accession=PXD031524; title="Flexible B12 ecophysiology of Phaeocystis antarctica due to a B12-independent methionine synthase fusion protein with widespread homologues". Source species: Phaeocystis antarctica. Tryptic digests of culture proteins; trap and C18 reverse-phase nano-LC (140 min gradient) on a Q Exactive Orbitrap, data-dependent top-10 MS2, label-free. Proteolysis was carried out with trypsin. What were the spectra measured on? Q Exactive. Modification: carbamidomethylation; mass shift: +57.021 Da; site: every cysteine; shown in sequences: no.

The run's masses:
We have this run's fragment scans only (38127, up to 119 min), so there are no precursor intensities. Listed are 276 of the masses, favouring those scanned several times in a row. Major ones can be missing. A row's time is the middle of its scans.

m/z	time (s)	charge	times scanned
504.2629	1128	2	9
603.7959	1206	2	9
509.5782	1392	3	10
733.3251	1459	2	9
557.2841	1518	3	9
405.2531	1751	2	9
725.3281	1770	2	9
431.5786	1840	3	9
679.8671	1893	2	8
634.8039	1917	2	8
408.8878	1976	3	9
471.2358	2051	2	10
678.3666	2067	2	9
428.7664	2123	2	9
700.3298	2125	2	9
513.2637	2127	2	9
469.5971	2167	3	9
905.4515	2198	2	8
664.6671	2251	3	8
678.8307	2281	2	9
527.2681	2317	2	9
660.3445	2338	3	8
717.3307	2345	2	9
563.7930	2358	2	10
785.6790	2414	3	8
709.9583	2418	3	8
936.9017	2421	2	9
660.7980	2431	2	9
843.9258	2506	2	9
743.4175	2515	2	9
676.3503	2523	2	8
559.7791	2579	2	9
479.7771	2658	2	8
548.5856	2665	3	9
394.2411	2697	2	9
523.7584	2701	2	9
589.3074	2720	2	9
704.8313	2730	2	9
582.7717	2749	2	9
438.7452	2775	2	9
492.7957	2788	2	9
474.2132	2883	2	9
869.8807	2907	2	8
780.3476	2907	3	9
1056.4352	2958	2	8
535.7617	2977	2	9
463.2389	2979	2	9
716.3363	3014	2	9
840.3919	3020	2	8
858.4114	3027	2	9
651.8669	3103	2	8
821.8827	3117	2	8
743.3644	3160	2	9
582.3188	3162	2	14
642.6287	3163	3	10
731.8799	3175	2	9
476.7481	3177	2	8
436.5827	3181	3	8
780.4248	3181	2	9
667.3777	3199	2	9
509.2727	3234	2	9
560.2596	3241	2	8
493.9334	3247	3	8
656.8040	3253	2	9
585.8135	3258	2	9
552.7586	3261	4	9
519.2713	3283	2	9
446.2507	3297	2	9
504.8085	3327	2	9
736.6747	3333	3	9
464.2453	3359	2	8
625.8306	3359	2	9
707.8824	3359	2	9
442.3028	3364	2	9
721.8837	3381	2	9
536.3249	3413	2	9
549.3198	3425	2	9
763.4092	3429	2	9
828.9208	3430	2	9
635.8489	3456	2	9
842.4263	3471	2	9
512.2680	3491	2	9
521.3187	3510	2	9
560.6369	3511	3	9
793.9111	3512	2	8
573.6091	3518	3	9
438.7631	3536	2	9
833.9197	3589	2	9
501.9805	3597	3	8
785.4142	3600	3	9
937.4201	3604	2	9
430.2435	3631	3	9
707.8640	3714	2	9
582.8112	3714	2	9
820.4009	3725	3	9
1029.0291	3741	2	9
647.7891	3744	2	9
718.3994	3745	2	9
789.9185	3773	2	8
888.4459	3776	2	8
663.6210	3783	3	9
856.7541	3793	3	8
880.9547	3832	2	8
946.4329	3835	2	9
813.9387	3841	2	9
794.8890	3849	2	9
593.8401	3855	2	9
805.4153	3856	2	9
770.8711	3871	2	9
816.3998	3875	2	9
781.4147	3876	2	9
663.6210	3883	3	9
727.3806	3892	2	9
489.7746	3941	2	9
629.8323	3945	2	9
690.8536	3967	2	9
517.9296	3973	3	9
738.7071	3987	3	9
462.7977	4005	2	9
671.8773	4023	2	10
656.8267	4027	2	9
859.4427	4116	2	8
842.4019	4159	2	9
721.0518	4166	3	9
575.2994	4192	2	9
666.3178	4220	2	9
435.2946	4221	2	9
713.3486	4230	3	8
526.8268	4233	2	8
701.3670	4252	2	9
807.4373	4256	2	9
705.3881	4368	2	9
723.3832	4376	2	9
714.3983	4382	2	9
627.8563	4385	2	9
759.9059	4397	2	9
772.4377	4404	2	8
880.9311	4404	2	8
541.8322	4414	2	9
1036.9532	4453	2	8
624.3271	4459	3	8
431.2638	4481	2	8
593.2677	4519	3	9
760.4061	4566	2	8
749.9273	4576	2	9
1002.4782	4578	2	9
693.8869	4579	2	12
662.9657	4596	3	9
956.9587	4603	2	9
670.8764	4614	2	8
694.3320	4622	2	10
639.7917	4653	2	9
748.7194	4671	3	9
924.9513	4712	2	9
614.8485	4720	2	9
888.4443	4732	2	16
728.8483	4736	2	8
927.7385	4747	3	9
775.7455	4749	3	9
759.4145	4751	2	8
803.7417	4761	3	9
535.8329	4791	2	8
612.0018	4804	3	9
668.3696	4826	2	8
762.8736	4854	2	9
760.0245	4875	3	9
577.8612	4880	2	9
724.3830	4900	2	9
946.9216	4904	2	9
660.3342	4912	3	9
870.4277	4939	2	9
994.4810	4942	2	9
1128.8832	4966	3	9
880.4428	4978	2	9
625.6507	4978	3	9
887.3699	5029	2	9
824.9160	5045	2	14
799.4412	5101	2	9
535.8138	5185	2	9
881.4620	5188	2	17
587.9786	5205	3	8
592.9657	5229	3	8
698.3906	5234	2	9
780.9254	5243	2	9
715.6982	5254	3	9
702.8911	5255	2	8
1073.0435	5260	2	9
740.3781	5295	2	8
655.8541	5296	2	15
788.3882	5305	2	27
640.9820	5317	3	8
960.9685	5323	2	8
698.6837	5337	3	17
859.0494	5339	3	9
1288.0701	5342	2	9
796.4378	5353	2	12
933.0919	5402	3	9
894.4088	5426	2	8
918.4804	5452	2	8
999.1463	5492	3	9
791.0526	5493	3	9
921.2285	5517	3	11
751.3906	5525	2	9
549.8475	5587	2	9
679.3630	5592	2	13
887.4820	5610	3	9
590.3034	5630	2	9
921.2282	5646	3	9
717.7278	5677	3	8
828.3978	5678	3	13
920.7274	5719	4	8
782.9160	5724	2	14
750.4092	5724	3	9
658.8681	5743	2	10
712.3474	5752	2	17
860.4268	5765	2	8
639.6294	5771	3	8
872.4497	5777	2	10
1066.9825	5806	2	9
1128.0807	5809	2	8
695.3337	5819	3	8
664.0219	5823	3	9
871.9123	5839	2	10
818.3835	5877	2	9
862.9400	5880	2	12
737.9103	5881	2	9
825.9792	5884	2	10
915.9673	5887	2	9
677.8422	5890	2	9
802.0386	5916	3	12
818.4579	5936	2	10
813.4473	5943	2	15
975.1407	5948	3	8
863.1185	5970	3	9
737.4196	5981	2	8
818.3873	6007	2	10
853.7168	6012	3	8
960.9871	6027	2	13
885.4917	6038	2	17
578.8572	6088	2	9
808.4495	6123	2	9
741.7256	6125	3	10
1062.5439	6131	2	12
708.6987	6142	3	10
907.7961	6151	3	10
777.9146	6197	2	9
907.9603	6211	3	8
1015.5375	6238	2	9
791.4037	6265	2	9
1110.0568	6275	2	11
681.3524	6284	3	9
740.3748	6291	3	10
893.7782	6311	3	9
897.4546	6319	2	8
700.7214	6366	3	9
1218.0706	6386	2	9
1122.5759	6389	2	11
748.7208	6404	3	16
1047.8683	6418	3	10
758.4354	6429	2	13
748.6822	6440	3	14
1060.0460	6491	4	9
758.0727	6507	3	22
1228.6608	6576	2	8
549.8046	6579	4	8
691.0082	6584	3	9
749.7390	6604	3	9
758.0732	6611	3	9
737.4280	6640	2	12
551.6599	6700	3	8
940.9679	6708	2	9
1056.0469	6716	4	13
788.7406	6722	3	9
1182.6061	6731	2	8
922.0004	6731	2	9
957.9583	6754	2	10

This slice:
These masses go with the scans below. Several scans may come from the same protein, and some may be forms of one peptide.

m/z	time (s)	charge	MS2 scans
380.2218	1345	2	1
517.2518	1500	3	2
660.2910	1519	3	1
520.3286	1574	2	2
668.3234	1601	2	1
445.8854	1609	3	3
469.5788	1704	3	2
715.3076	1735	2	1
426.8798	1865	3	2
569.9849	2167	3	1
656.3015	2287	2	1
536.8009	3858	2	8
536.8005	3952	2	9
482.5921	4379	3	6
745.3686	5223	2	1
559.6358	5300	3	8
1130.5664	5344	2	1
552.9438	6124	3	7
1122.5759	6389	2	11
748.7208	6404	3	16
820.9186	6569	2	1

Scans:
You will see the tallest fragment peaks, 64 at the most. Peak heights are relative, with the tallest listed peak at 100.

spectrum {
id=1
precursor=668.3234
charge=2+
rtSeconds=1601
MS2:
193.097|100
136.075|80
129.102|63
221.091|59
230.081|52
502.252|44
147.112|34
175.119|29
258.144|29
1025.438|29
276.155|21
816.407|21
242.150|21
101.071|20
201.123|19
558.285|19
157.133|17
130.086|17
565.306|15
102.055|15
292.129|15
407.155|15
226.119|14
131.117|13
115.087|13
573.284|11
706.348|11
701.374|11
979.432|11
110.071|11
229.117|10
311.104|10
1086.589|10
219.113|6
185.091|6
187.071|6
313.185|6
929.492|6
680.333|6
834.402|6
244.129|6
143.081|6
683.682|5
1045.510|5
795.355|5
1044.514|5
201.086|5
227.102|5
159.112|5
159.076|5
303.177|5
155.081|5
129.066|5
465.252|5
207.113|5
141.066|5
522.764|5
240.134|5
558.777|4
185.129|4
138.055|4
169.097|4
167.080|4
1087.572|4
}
Explained peaks:
147.112  y1
276.155  y2
502.252  y4
573.284  y5
701.374  y6
816.407  y7
929.492  y8
465.252  y8^2+
1044.514  y9
522.764  y9^2+
558.285  y10^2+
221.091  b2
292.129  b3
407.155  b4
834.402  b8
129.102  y1-18
130.086  y1-17
258.144  y2-18
193.097  a2
159.076  internal AD-28
169.097  internal AP
187.071  internal AD
201.123  internal DI-28
227.102  internal PE
229.117  internal DI
244.129  internal DK
102.055  immonium E
136.075  immonium Y
1045.510  y9 isotope
Possible peptides:
1. GYADIDKAPEEK [very high, 99%]

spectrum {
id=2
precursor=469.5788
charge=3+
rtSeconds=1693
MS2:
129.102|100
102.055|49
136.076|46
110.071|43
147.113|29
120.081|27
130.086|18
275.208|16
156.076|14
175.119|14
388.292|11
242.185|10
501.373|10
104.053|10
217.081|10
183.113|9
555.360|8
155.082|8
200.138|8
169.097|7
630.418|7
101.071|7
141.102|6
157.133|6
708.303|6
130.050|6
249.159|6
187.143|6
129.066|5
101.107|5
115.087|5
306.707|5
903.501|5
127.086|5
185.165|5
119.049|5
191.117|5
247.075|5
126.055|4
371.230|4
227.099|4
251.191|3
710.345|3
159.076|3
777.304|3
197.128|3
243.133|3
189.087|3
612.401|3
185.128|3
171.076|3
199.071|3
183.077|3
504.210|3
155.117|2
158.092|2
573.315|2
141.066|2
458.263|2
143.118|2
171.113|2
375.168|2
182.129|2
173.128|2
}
Explained peaks:
147.113  y1
275.208  y2
388.292  y3
501.373  y4
251.191  y4^2+
630.418  y5
903.501  y8
375.168  b3
504.210  b4
777.304  b7
129.102  y1-18
130.086  y1-17
612.401  y5-18
306.707  y5-18^2+
371.230  y6-18^2+
101.107  a1
102.055  immonium E
104.053  immonium M
Possible peptides:
1. KMDEGSEELLKK [very high, 99%]

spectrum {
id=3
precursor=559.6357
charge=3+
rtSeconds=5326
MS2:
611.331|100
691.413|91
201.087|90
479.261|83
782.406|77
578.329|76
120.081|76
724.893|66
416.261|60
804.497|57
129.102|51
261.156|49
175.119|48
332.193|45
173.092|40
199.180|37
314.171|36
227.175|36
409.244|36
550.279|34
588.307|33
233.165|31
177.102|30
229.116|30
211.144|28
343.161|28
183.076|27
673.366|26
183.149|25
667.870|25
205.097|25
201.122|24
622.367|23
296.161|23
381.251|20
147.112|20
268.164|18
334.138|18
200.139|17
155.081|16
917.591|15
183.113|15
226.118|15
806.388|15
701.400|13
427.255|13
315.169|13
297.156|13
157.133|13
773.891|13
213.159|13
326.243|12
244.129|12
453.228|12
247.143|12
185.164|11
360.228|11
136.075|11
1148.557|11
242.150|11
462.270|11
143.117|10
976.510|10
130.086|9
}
Explained peaks: -
Possible peptides: unknown

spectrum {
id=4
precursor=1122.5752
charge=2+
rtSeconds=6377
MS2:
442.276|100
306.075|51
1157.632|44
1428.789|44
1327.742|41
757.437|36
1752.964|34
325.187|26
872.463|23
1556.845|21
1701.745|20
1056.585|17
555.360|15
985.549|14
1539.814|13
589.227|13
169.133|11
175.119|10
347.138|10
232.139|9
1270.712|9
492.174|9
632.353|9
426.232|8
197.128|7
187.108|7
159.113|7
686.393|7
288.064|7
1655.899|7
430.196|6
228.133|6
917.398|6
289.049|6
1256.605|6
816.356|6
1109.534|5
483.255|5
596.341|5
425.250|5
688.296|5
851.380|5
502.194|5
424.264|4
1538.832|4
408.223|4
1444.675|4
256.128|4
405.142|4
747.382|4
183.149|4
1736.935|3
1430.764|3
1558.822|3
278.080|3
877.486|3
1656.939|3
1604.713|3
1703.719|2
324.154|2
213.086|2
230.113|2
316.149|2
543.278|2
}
Explained peaks:
175.119  y1
232.139  y2
442.276  y4
555.360  y5
757.437  y7
872.463  y8
985.549  y9
1056.585  y10
1157.632  y11
1270.712  y12
1327.742  y13
1428.789  y14
1556.845  y15
1655.899  y16
187.108  b2
347.138  b3
589.227  b5
688.296  b6
816.356  b7
917.398  b8
424.264  y4-18
425.250  y4-17
1538.832  y15-18
1539.814  y15-17
159.113  a2
228.133  internal VQ
230.113  internal QT
502.194  internal VCEP(+15.99)
Possible peptides:
1. SVCEP(+15.99)VQTGITAIDAMIPIGR [high, 95%]
Probable co-eluting peptide: SDINLPCGM(+15.99)FFAQDWASLR (2+, m/z 1122.52): b3 316.149, b5 543.278, y5 632.353, y14 1701.745

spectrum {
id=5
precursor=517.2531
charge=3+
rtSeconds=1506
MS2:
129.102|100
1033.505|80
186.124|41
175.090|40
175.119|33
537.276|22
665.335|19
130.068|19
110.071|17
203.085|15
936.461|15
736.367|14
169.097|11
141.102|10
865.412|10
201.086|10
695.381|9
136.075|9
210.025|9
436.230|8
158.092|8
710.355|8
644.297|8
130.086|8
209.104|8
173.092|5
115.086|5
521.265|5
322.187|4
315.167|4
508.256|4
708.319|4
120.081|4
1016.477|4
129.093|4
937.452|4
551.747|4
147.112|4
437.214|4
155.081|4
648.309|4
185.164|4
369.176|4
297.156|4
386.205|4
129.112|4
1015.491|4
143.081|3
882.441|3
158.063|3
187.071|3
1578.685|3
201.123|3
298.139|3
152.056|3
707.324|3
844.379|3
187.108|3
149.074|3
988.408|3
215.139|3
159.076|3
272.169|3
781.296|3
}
Explained peaks:
175.119  y1
322.187  y2
436.230  y3
537.276  y4
665.335  y5
736.367  y6
865.412  y7
1033.505  y9
203.085  b2
158.092  y1-17
648.309  y5-17
1015.491  y9-18
1016.477  y9-17
175.090  a2
141.102  internal PA-28
159.076  internal EG-28
169.097  internal PA
173.092  internal AE-28
186.124  internal GK
187.071  internal EG
201.086  internal AE
297.156  internal EGK-18
298.139  internal PAE
315.167  internal EGK
369.176  internal PAEA
386.205  internal AEGK
120.081  immonium F
129.112  immonium R
Possible peptides:
1. MAEGKPAEAQTNFR [very high, 99%]

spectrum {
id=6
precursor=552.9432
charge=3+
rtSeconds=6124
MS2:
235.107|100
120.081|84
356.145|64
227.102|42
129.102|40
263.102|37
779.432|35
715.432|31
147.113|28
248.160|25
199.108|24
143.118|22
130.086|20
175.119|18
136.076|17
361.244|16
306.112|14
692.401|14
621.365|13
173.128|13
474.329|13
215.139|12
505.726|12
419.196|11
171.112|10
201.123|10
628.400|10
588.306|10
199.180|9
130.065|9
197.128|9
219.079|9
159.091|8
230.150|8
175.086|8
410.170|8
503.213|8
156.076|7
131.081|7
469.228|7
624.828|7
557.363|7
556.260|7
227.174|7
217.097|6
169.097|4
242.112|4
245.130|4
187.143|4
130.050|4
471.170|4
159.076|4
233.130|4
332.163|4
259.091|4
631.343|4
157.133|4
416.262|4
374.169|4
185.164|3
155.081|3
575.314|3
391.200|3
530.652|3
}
Explained peaks:
147.113  y1
248.160  y2
361.244  y3
474.329  y4
621.365  y5
692.401  y6
779.432  y7
263.102  b2
410.170  b3
129.102  y1-18
130.086  y1-17
230.150  y2-18
557.363  y5-64
628.400  y6-64
715.432  y7-64
235.107  a2
131.081  internal SA-28
159.076  internal SA
173.128  internal IS-28
187.143  internal LT-28
197.128  internal LT-18
199.108  internal PE-28
199.180  internal IL-28
201.123  internal IS
215.139  internal LT
219.079  internal AM(+15.99)
227.102  internal PE
227.174  internal IL
245.130  internal FP
259.091  internal EE
306.112  internal SAM(+15.99)
332.163  internal AM(+15.99)I
356.145  internal PEE
374.169  internal FPE
419.196  internal ISAM(+15.99)
469.228  internal PEEI
503.213  internal FPEE
556.260  internal PEEIS
120.081  immonium F
Possible peptides:
1. DFFPEEISAM(+15.99)ILTK [very high, 99%]

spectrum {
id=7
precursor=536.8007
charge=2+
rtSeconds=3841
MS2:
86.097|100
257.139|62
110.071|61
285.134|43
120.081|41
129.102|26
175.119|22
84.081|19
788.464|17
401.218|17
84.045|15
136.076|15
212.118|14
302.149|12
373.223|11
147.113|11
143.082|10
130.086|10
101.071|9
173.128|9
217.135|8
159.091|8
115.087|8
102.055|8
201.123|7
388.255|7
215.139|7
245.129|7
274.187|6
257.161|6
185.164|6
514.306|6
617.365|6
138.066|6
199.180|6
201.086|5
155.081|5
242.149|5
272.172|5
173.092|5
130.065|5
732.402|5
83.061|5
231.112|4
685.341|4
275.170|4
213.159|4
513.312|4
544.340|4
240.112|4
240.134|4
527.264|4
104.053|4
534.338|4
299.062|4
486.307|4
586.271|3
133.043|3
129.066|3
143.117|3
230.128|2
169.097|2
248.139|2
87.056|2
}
Explained peaks:
147.113  y1
275.170  y2
388.255  y3
544.340  y5
788.464  y7
285.134  b2
586.271  b5
685.341  b6
129.102  y1-18
130.086  y1-17
257.161  y2-18
257.139  a2
185.164  internal VI-28
213.159  internal VI
242.149  internal IQ
245.129  internal FP
302.149  internal PFG
401.218  internal PFGV
84.045  immonium Q-17
84.081  immonium K-17
86.097  immonium L/I
101.071  immonium Q
110.071  immonium H
120.081  immonium F
Possible peptides:
1. HFPFGVIQK [very high, 99%]

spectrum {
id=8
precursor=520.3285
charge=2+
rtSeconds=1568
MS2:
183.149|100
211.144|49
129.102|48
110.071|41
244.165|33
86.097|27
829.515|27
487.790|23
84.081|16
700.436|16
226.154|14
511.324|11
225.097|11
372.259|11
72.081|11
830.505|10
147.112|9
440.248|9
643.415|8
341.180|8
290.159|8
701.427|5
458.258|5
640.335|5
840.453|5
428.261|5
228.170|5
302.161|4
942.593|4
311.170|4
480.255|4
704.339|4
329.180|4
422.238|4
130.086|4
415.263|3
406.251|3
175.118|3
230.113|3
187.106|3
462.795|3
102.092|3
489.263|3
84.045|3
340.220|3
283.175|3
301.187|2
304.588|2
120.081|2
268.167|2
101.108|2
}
Explained peaks: -
Possible peptides: unknown

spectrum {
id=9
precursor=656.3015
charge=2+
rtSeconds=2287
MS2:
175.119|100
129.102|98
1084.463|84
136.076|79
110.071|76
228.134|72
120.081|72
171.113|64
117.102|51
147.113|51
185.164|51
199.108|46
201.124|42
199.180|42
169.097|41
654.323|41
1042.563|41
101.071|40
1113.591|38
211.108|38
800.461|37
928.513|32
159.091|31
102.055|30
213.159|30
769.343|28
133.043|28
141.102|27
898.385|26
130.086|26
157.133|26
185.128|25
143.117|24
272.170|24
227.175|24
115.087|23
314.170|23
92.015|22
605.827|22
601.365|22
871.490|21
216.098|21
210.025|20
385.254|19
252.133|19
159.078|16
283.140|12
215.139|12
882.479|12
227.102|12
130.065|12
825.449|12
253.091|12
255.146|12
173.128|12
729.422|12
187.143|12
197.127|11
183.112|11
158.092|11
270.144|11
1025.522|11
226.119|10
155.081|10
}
Explained peaks:
175.119  y1
654.323  y5
769.343  y6
898.385  y7
1084.463  y8
228.134  b2
158.092  y1-17
211.108  b2-17
101.071  immonium Q
102.055  immonium E
136.076  immonium Y
159.091  immonium W
Possible peptides:
1. VQWEDSYTQR [very high, 99%]

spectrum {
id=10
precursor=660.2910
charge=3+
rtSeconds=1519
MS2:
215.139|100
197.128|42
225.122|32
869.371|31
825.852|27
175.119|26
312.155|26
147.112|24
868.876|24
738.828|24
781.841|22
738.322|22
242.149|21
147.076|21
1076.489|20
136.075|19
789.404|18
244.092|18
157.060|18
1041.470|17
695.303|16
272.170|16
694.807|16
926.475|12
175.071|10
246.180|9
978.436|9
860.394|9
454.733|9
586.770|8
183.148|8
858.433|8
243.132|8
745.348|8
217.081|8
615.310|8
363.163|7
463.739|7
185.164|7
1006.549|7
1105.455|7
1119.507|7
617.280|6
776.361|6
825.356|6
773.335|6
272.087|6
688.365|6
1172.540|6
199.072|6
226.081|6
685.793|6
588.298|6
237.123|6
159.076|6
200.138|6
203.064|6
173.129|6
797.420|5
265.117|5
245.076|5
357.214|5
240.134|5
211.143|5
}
Explained peaks:
147.112  y1
246.180  y2
688.365  y6
789.404  y7
926.475  y8
463.739  y8^2+
1172.540  y10
586.770  y10^2+
694.807  y12^2+
738.322  y13^2+
781.841  y14^2+
825.356  y15^2+
868.876  y16^2+
617.280  y17^3+
243.132  b2
357.214  y3-17
454.733  y8-18^2+
685.793  y12-18^2+
773.335  y14-17^2+
225.122  b2-18
312.155  b3-18
215.139  a2
147.076  internal SS-28
157.060  internal SS-18
175.071  internal SS
199.072  internal SE-18
217.081  internal SE
695.303  y12^2+ isotope
738.828  y13^2+ isotope
869.371  y16^2+ isotope
Possible peptides:
1. ELSSSSSEMDHTEANQVK [very high, 99%]

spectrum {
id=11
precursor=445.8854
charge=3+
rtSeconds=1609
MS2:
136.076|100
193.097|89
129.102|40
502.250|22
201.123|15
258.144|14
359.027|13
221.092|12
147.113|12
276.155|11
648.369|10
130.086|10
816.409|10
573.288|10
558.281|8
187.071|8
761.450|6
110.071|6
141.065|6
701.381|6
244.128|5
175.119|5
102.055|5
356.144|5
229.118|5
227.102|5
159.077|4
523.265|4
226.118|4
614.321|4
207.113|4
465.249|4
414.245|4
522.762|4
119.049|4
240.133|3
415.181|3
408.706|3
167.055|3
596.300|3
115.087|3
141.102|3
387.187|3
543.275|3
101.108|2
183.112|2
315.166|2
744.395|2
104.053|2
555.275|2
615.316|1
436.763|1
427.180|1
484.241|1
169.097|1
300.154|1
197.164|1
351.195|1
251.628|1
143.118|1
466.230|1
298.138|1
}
Same neutral mass as scan 1, in a different charge state and at about the same time. Recurring here: that scan's y2, y4, y5, y6, y7, y8^2+, y9^2+ and y10^2+.
Explained peaks:
147.113  y1
276.155  y2
502.250  y4
251.628  y4^2+
573.288  y5
701.381  y6
351.195  y6^2+
816.409  y7
408.706  y7^2+
465.249  y8^2+
522.762  y9^2+
558.281  y10^2+
221.092  b2
466.230  b9^2+
129.102  y1-18
130.086  y1-17
258.144  y2-18
387.187  y3-18
484.241  y4-18
555.275  y5-18
193.097  a2
141.102  internal AP-28
159.077  internal AD-28
169.097  internal AP
187.071  internal AD
201.123  internal DI-28
227.102  internal PE
229.118  internal DI
244.128  internal DK
298.138  internal APE
300.154  internal ADI
315.166  internal DKA
356.144  internal PEE
415.181  internal ADID
427.180  internal APEE
101.108  immonium K
102.055  immonium E
136.076  immonium Y
523.265  y9^2+ isotope
Possible peptides:
1. GYADIDKAPEEK [very high, 99%]

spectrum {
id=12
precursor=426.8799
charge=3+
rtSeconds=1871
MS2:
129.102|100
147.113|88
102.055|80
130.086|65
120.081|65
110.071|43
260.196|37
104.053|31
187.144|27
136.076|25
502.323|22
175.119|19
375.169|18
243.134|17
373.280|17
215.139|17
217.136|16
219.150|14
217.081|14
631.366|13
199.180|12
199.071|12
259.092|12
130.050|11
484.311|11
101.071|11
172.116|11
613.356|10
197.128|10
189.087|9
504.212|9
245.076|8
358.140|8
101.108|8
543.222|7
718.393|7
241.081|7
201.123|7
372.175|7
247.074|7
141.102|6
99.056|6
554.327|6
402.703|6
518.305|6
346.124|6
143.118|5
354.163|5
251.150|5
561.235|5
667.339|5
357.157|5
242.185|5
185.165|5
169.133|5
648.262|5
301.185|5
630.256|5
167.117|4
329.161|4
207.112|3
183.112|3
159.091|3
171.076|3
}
Against scan 2, this peptide measures about 128.10 Da lighter. The peaks in common include that scan's b3, b4 and y1. Moved by the same mass, divided by the ion's charge: scan 2's y3 to 260.196 (y2 here), y4 to 373.280 (y3 here), y4^2+ to 187.144 (y3^2+ here), y5 to 502.323 (y4 here).
Explained peaks:
147.113  y1
260.196  y2
373.280  y3
187.144  y3^2+
502.323  y4
631.366  y5
718.393  y6
375.169  b3
504.212  b4
561.235  b5
648.262  b6
129.102  y1-18
130.086  y1-17
242.185  y2-18
484.311  y4-18
613.356  y5-18
357.157  b3-18
358.140  b3-17
543.222  b5-18
630.256  b6-18
101.108  a1
346.124  internal SEE
354.163  internal EEL-18
372.175  internal EEL
102.055  immonium E
104.053  immonium M
Possible peptides:
1. KMDEGSEELLK [very high, 99%]

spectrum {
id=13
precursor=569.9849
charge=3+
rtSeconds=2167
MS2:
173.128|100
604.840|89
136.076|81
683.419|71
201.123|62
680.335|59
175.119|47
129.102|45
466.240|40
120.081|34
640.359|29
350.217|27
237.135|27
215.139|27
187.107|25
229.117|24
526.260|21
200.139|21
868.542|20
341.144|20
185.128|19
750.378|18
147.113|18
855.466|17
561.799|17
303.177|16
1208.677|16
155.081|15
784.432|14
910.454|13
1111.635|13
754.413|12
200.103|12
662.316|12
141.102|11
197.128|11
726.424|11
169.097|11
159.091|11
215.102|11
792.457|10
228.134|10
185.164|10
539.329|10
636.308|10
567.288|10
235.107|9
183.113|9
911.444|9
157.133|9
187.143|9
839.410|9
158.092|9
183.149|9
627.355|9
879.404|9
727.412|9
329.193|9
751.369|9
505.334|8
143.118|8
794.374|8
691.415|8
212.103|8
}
Explained peaks:
175.119  y1
683.419  y6
868.542  y8
1208.677  y12
604.840  y12^2+
640.359  y13^2+
754.413  y15^2+
201.123  b2
158.092  y1-17
183.113  b2-18
173.128  a2
212.103  internal PGG
341.144  internal PGGE
526.260  internal PGGEGK
Possible peptides:
1. TVVEAPGGEGKPAIQVR [very high, 99%]

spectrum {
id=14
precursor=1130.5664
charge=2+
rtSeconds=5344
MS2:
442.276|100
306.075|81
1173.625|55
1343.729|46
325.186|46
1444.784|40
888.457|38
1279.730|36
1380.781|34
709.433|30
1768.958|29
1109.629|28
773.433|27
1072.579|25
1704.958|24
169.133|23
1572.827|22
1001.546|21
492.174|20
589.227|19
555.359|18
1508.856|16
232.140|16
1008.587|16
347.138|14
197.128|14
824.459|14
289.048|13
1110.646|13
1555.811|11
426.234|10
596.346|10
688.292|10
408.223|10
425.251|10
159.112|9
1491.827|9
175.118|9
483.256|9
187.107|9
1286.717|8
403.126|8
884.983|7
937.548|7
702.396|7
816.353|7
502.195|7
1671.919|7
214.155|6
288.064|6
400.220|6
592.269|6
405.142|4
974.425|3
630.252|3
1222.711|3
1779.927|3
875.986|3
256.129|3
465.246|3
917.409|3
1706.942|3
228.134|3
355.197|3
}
Explained peaks: -
Possible peptides: no reliable match

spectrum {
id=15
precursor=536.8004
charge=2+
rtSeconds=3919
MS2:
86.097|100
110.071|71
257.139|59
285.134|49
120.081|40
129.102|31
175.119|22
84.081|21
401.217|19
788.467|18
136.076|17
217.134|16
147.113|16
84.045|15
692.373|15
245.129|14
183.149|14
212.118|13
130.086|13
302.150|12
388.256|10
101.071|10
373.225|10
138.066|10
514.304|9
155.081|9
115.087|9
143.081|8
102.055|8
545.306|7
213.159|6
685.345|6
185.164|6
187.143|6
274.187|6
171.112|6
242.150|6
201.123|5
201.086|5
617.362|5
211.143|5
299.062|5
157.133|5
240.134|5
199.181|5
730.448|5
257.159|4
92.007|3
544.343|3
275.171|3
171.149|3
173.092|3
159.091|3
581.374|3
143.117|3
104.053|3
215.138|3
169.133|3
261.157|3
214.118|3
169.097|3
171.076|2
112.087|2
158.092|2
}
Same precursor as scan 7. Shared peaks include scan 7's b2, b6, y1, y2, y3, y5 and y7.
Explained peaks:
147.113  y1
275.171  y2
388.256  y3
544.343  y5
788.467  y7
285.134  b2
685.345  b6
129.102  y1-18
130.086  y1-17
257.159  y2-18
257.139  a2
185.164  internal VI-28
213.159  internal VI
217.134  internal FP-28
242.150  internal IQ
245.129  internal FP
302.150  internal PFG
401.217  internal PFGV
514.304  internal PFGVI
84.045  immonium Q-17
84.081  immonium K-17
86.097  immonium L/I
101.071  immonium Q
110.071  immonium H
120.081  immonium F
Possible peptides:
1. HFPFGVIQK [very high, 99%]

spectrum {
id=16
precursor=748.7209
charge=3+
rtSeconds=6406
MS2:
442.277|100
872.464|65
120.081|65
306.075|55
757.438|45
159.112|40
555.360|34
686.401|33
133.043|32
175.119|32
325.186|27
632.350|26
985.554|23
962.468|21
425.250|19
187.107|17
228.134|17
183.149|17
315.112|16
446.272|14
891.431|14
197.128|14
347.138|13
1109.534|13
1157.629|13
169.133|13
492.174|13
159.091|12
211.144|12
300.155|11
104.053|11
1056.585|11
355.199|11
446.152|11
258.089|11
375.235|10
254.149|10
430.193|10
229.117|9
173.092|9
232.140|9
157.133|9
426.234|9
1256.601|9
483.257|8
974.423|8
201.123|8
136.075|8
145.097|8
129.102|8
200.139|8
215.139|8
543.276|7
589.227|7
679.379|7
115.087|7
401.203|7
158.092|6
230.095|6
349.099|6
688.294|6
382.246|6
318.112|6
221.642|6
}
Explained peaks:
175.119  y1
232.140  y2
442.277  y4
221.642  y4^2+
555.360  y5
686.401  y6
757.438  y7
872.464  y8
985.554  y9
1056.585  y10
1157.629  y11
187.107  b2
347.138  b3
589.227  b5
688.294  b6
974.423  b9
158.092  y1-17
425.250  y4-17
159.112  a2
145.097  internal TA-28
173.092  internal TA
183.149  internal IP-28
197.128  internal IT-18
200.139  internal VQ-28
201.123  internal ID-28
211.144  internal IP
215.139  internal IT
228.134  internal VQ
229.117  internal ID
300.155  internal AID
318.112  internal DAM
401.203  internal TAID
104.053  immonium M
133.043  immonium C(cam)
Possible peptides:
1. SVCEP(+15.99)VQTGITAIDAMIPIGR [low, 45%]

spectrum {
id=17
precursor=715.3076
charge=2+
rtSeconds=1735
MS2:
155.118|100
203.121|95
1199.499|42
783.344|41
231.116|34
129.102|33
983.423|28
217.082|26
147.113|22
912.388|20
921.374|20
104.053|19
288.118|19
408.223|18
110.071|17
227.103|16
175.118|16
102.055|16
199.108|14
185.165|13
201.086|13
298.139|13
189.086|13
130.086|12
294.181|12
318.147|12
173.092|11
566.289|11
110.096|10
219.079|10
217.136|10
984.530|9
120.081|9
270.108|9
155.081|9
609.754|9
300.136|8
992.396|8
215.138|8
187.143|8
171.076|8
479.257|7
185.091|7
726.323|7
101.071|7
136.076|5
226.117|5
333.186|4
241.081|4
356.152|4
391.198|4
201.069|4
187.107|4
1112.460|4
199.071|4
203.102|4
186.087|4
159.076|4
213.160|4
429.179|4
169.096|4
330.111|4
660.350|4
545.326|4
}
Explained peaks:
147.113  y1
294.181  y2
408.223  y3
479.257  y4
566.289  y5
726.323  y6
783.344  y7
912.388  y8
983.423  y9
1112.460  y10
1199.499  y11
231.116  b2
318.147  b3
129.102  y1-18
130.086  y1-17
391.198  y3-17
300.136  b3-18
429.179  b4-18
203.121  a2
159.076  internal SA
173.092  internal EA-28
186.087  internal AN
189.086  internal SE-28
199.071  internal SE-18
201.069  internal MS-18
201.086  internal EA
217.082  internal SE
219.079  internal MS
270.108  internal SEA-18
288.118  internal SEA
102.055  immonium E
104.053  immonium M
120.081  immonium F
Possible peptides:
1. VMSEAEGCSANFK [very high, 99%]

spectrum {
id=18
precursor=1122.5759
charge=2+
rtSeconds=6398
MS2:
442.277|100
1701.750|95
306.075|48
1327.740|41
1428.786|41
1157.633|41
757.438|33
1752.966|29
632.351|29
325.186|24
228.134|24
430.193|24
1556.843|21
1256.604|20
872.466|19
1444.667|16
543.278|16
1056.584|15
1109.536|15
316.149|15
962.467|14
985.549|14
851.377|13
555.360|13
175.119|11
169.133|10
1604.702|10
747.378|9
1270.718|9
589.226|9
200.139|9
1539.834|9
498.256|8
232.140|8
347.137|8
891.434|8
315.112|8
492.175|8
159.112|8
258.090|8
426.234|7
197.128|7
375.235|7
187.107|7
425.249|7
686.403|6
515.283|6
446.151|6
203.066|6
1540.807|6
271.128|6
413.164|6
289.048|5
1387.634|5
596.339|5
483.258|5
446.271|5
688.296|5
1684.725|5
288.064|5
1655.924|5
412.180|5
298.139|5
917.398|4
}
Same precursor as scan 4 and at about the same time. Recurring here: that scan's y9, y10, y11, y12, y13, y14, y15 and y16.
Explained peaks:
175.119  y1
232.140  y2
442.277  y4
555.360  y5
686.403  y6
757.438  y7
872.466  y8
985.549  y9
1056.584  y10
1157.633  y11
1270.718  y12
1327.740  y13
1428.786  y14
1556.843  y15
1655.924  y16
187.107  b2
347.137  b3
589.226  b5
688.296  b6
917.398  b8
425.249  y4-17
159.112  a2
200.139  internal VQ-28
228.134  internal VQ
Possible peptides:
1. SVCEP(+15.99)VQTGITAIDAMIPIGR [very high, 98%]
Probable co-eluting peptide: SDINLPCGM(+15.99)FFAQDWASLR (2+, m/z 1122.52): b2 203.066, b3 316.149, y3 375.235, b4 430.193, y4 446.271, b5 543.278, y5 632.351, y6 747.378, y12 1444.667, y13 1604.702, y14 1701.750

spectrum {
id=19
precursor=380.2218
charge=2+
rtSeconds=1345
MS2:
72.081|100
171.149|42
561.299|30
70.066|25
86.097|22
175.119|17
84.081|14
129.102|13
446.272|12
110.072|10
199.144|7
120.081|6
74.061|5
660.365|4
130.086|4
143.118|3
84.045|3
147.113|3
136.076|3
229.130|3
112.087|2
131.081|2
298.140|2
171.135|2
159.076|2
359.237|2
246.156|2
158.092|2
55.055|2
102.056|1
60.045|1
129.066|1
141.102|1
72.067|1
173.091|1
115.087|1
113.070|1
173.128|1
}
Explained peaks:
175.119  y1
246.156  y2
359.237  y3
446.272  y4
561.299  y5
660.365  y6
199.144  b2
158.092  y1-17
229.130  y2-17
171.149  a2
60.045  immonium S
72.081  immonium V
86.097  immonium L/I
112.087  immonium R-17
Possible peptides:
1. VVDSLAR [very high, 99%]

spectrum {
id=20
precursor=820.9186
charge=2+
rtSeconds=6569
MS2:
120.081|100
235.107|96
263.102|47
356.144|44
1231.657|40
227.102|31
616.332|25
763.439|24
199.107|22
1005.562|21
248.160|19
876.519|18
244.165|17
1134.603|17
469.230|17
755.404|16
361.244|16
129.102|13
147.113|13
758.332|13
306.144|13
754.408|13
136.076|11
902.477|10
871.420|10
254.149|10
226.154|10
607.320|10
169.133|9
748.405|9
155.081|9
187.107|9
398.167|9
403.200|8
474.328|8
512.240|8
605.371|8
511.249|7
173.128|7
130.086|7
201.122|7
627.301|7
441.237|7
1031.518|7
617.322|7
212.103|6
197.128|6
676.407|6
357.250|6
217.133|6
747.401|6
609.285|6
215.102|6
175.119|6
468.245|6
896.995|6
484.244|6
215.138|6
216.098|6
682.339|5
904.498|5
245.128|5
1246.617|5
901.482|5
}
Relative to scan 6, this peptide measures about 15.99 Da lighter. Recurring here: that scan's b2, y1, y2, y3 and y4. Shifted by that mass: scan 6's y5 to 605.371, y6 to 676.407, y7 to 763.439.
Explained peaks:
147.113  y1
248.160  y2
361.244  y3
474.328  y4
605.371  y5
676.407  y6
763.439  y7
876.519  y8
1005.562  y9
1134.603  y10
1231.657  y11
616.332  y11^2+
263.102  b2
129.102  y1-18
130.086  y1-17
235.107  a2
173.128  internal IS-28
197.128  internal LT-18
199.107  internal PE-28
201.122  internal IS
215.138  internal LT
217.133  internal FP-28
227.102  internal PE
245.128  internal FP
356.144  internal PEE
403.200  internal ISAM
469.230  internal PEEI
627.301  internal PEEISA
120.081  immonium F
Possible peptides:
1. DFFPEEISAMILTK [very high, 99%]
Probable co-eluting peptide: TGFISQIIGPVVDVEFPNGELPK (3+, m/z 819.44): y2 244.165, b3 306.144, y3 357.250, b7 747.401, y7 754.408, y8 901.482

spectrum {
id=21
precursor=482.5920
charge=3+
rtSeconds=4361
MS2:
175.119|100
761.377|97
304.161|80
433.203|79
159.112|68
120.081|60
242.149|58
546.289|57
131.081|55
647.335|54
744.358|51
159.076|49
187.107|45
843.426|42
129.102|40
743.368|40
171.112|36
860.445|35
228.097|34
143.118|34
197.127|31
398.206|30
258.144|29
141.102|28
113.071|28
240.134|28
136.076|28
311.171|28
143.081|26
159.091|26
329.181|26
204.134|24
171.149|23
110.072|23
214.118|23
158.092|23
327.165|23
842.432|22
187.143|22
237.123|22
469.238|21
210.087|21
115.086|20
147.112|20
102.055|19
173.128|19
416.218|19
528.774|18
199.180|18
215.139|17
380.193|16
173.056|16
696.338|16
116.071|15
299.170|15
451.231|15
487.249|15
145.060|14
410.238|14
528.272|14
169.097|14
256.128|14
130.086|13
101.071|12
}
Explained peaks:
175.119  y1
304.161  y2
433.203  y3
546.289  y4
647.335  y5
761.377  y6
860.445  y7
159.076  b2
487.249  b6
158.092  y1-17
528.272  y4-18
743.368  y6-18
842.432  y7-18
843.426  y7-17
228.097  b3-18
327.165  b4-18
398.206  b5-18
469.238  b6-18
131.081  a2
115.086  internal AA-28
143.081  internal AA
143.118  internal VA-28
159.112  internal SV-28
169.097  internal SV-18
171.112  internal VA
187.107  internal SV
187.143  internal TL-28
197.127  internal TL-18
214.118  internal VN
215.139  internal TL
240.134  internal SVA-18
242.149  internal VAA
258.144  internal SVA
311.171  internal NTL-18
329.181  internal NTL
102.055  immonium E
Possible peptides:
1. ASSVAAVVNTLEER [very high, 99%]

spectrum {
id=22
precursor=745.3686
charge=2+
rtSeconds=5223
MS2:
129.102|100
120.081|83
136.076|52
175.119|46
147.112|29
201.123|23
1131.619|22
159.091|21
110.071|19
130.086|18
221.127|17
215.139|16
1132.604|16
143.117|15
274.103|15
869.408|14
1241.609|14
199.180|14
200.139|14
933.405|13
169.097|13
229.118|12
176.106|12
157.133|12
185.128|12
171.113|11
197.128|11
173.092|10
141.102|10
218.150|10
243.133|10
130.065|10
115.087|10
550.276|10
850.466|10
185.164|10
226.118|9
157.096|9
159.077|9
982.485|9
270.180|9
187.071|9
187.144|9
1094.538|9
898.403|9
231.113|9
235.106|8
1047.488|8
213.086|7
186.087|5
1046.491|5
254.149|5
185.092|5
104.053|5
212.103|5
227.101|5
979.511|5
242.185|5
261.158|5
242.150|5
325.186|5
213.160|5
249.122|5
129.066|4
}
Explained peaks:
175.119  y1
850.466  y7
979.511  y8
1094.538  y9
1241.609  y10
249.122  b2
231.113  b2-18
221.127  a2
120.081  immonium F
Possible peptides:
1. FTFDETQFSLVR [high, 90%]

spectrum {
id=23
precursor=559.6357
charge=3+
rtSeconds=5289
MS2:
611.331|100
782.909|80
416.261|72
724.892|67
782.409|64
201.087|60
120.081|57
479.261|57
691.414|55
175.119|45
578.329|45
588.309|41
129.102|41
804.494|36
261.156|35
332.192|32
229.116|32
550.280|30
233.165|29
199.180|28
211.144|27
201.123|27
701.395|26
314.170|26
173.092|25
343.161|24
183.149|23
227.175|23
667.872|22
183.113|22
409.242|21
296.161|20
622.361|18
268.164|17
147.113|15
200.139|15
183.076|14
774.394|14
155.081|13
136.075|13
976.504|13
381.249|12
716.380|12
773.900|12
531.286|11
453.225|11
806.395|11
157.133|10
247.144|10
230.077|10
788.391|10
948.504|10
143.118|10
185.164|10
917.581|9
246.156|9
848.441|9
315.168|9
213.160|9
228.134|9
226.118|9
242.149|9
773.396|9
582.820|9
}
Explained peaks: -
Possible peptides: unknown

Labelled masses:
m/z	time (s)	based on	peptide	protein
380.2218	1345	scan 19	VVDSLAR	atpA
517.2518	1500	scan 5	MAEGKPAEAQTNFR	RRM domain-containing protein (A0A7S0EJT3)
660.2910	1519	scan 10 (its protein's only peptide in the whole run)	ELSSSSSEMDHTEANQVK	Syntaxin 6/10/61 N-terminal domain-containing protein (A0A7S0HJV5) (rests on one peptide)
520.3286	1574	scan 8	not assigned	-
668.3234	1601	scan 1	GYADIDKAPEEK	Tr-type G domain-containing protein (A0A7S0DXF3)
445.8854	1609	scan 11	GYADIDKAPEEK	Tr-type G domain-containing protein (A0A7S0DXF3)
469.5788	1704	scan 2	KMDEGSEELLKK	atpA
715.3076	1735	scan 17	VMSEAEGCSANFK	Tr-type G domain-containing protein (A0A7S0DXF3)
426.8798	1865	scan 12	KMDEGSEELLK	atpA
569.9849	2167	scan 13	TVVEAPGGEGKPAIQVR	Heat shock protein 70 (A0A7S0EH56)
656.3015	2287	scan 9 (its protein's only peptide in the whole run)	VQWEDSYTQR	NADH dehydrogenase [ubiquinone] iron-sulfur protein 4, mitochondrial (A0A7S0EV83) (rests on one peptide)
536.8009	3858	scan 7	HFPFGVIQK	Heat shock protein 70 (A0A7S0HJD5)
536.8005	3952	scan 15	HFPFGVIQK	Heat shock protein 70 (A0A7S0HJD5)
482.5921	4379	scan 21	ASSVAAVVNTLEER	atpA
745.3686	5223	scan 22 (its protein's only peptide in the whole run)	FTFDETQFSLVR	Uncharacterized protein (A0A7S0NGJ7) (rests on one peptide)
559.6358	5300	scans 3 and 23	not assigned	-
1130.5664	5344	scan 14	not assigned	-
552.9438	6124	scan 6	DFFPEEISAM(+15.99)ILTK	Heat shock protein 70 (A0A7S0HJD5)
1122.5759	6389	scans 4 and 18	SVCEP(+15.99)VQTGITAIDAMIPIGR	atpA
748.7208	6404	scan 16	SVCEP(+15.99)VQTGITAIDAMIPIGR (only a guess)	atpA, if the peptide is right
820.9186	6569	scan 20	DFFPEEISAMILTK	Heat shock protein 70 (A0A7S0HJD5)

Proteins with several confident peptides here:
- Scans 1, 11 and 17: 2 peptides of Tr-type G domain-containing protein (PANT1444_LOCUS456, A0A7S0DXF3). These scans cover residues 68-92 of its 235 residues.
- Scans 2, 4, 12, 18, 19 and 21: 5 peptides of ATP synthase subunit alpha (atpA, G9FIC2). These scans cover residues 108-114, 142-162, 203-216 and 481-492 of its 501 residues. Scan 16 may belong here too.
- Scans 6, 7, 15 and 20: 2 peptides of Heat shock protein 70 (PANT1444_LOCUS8552, A0A7S0HJD5). These scans cover residues 37-45 and 62-75 of its 128 residues.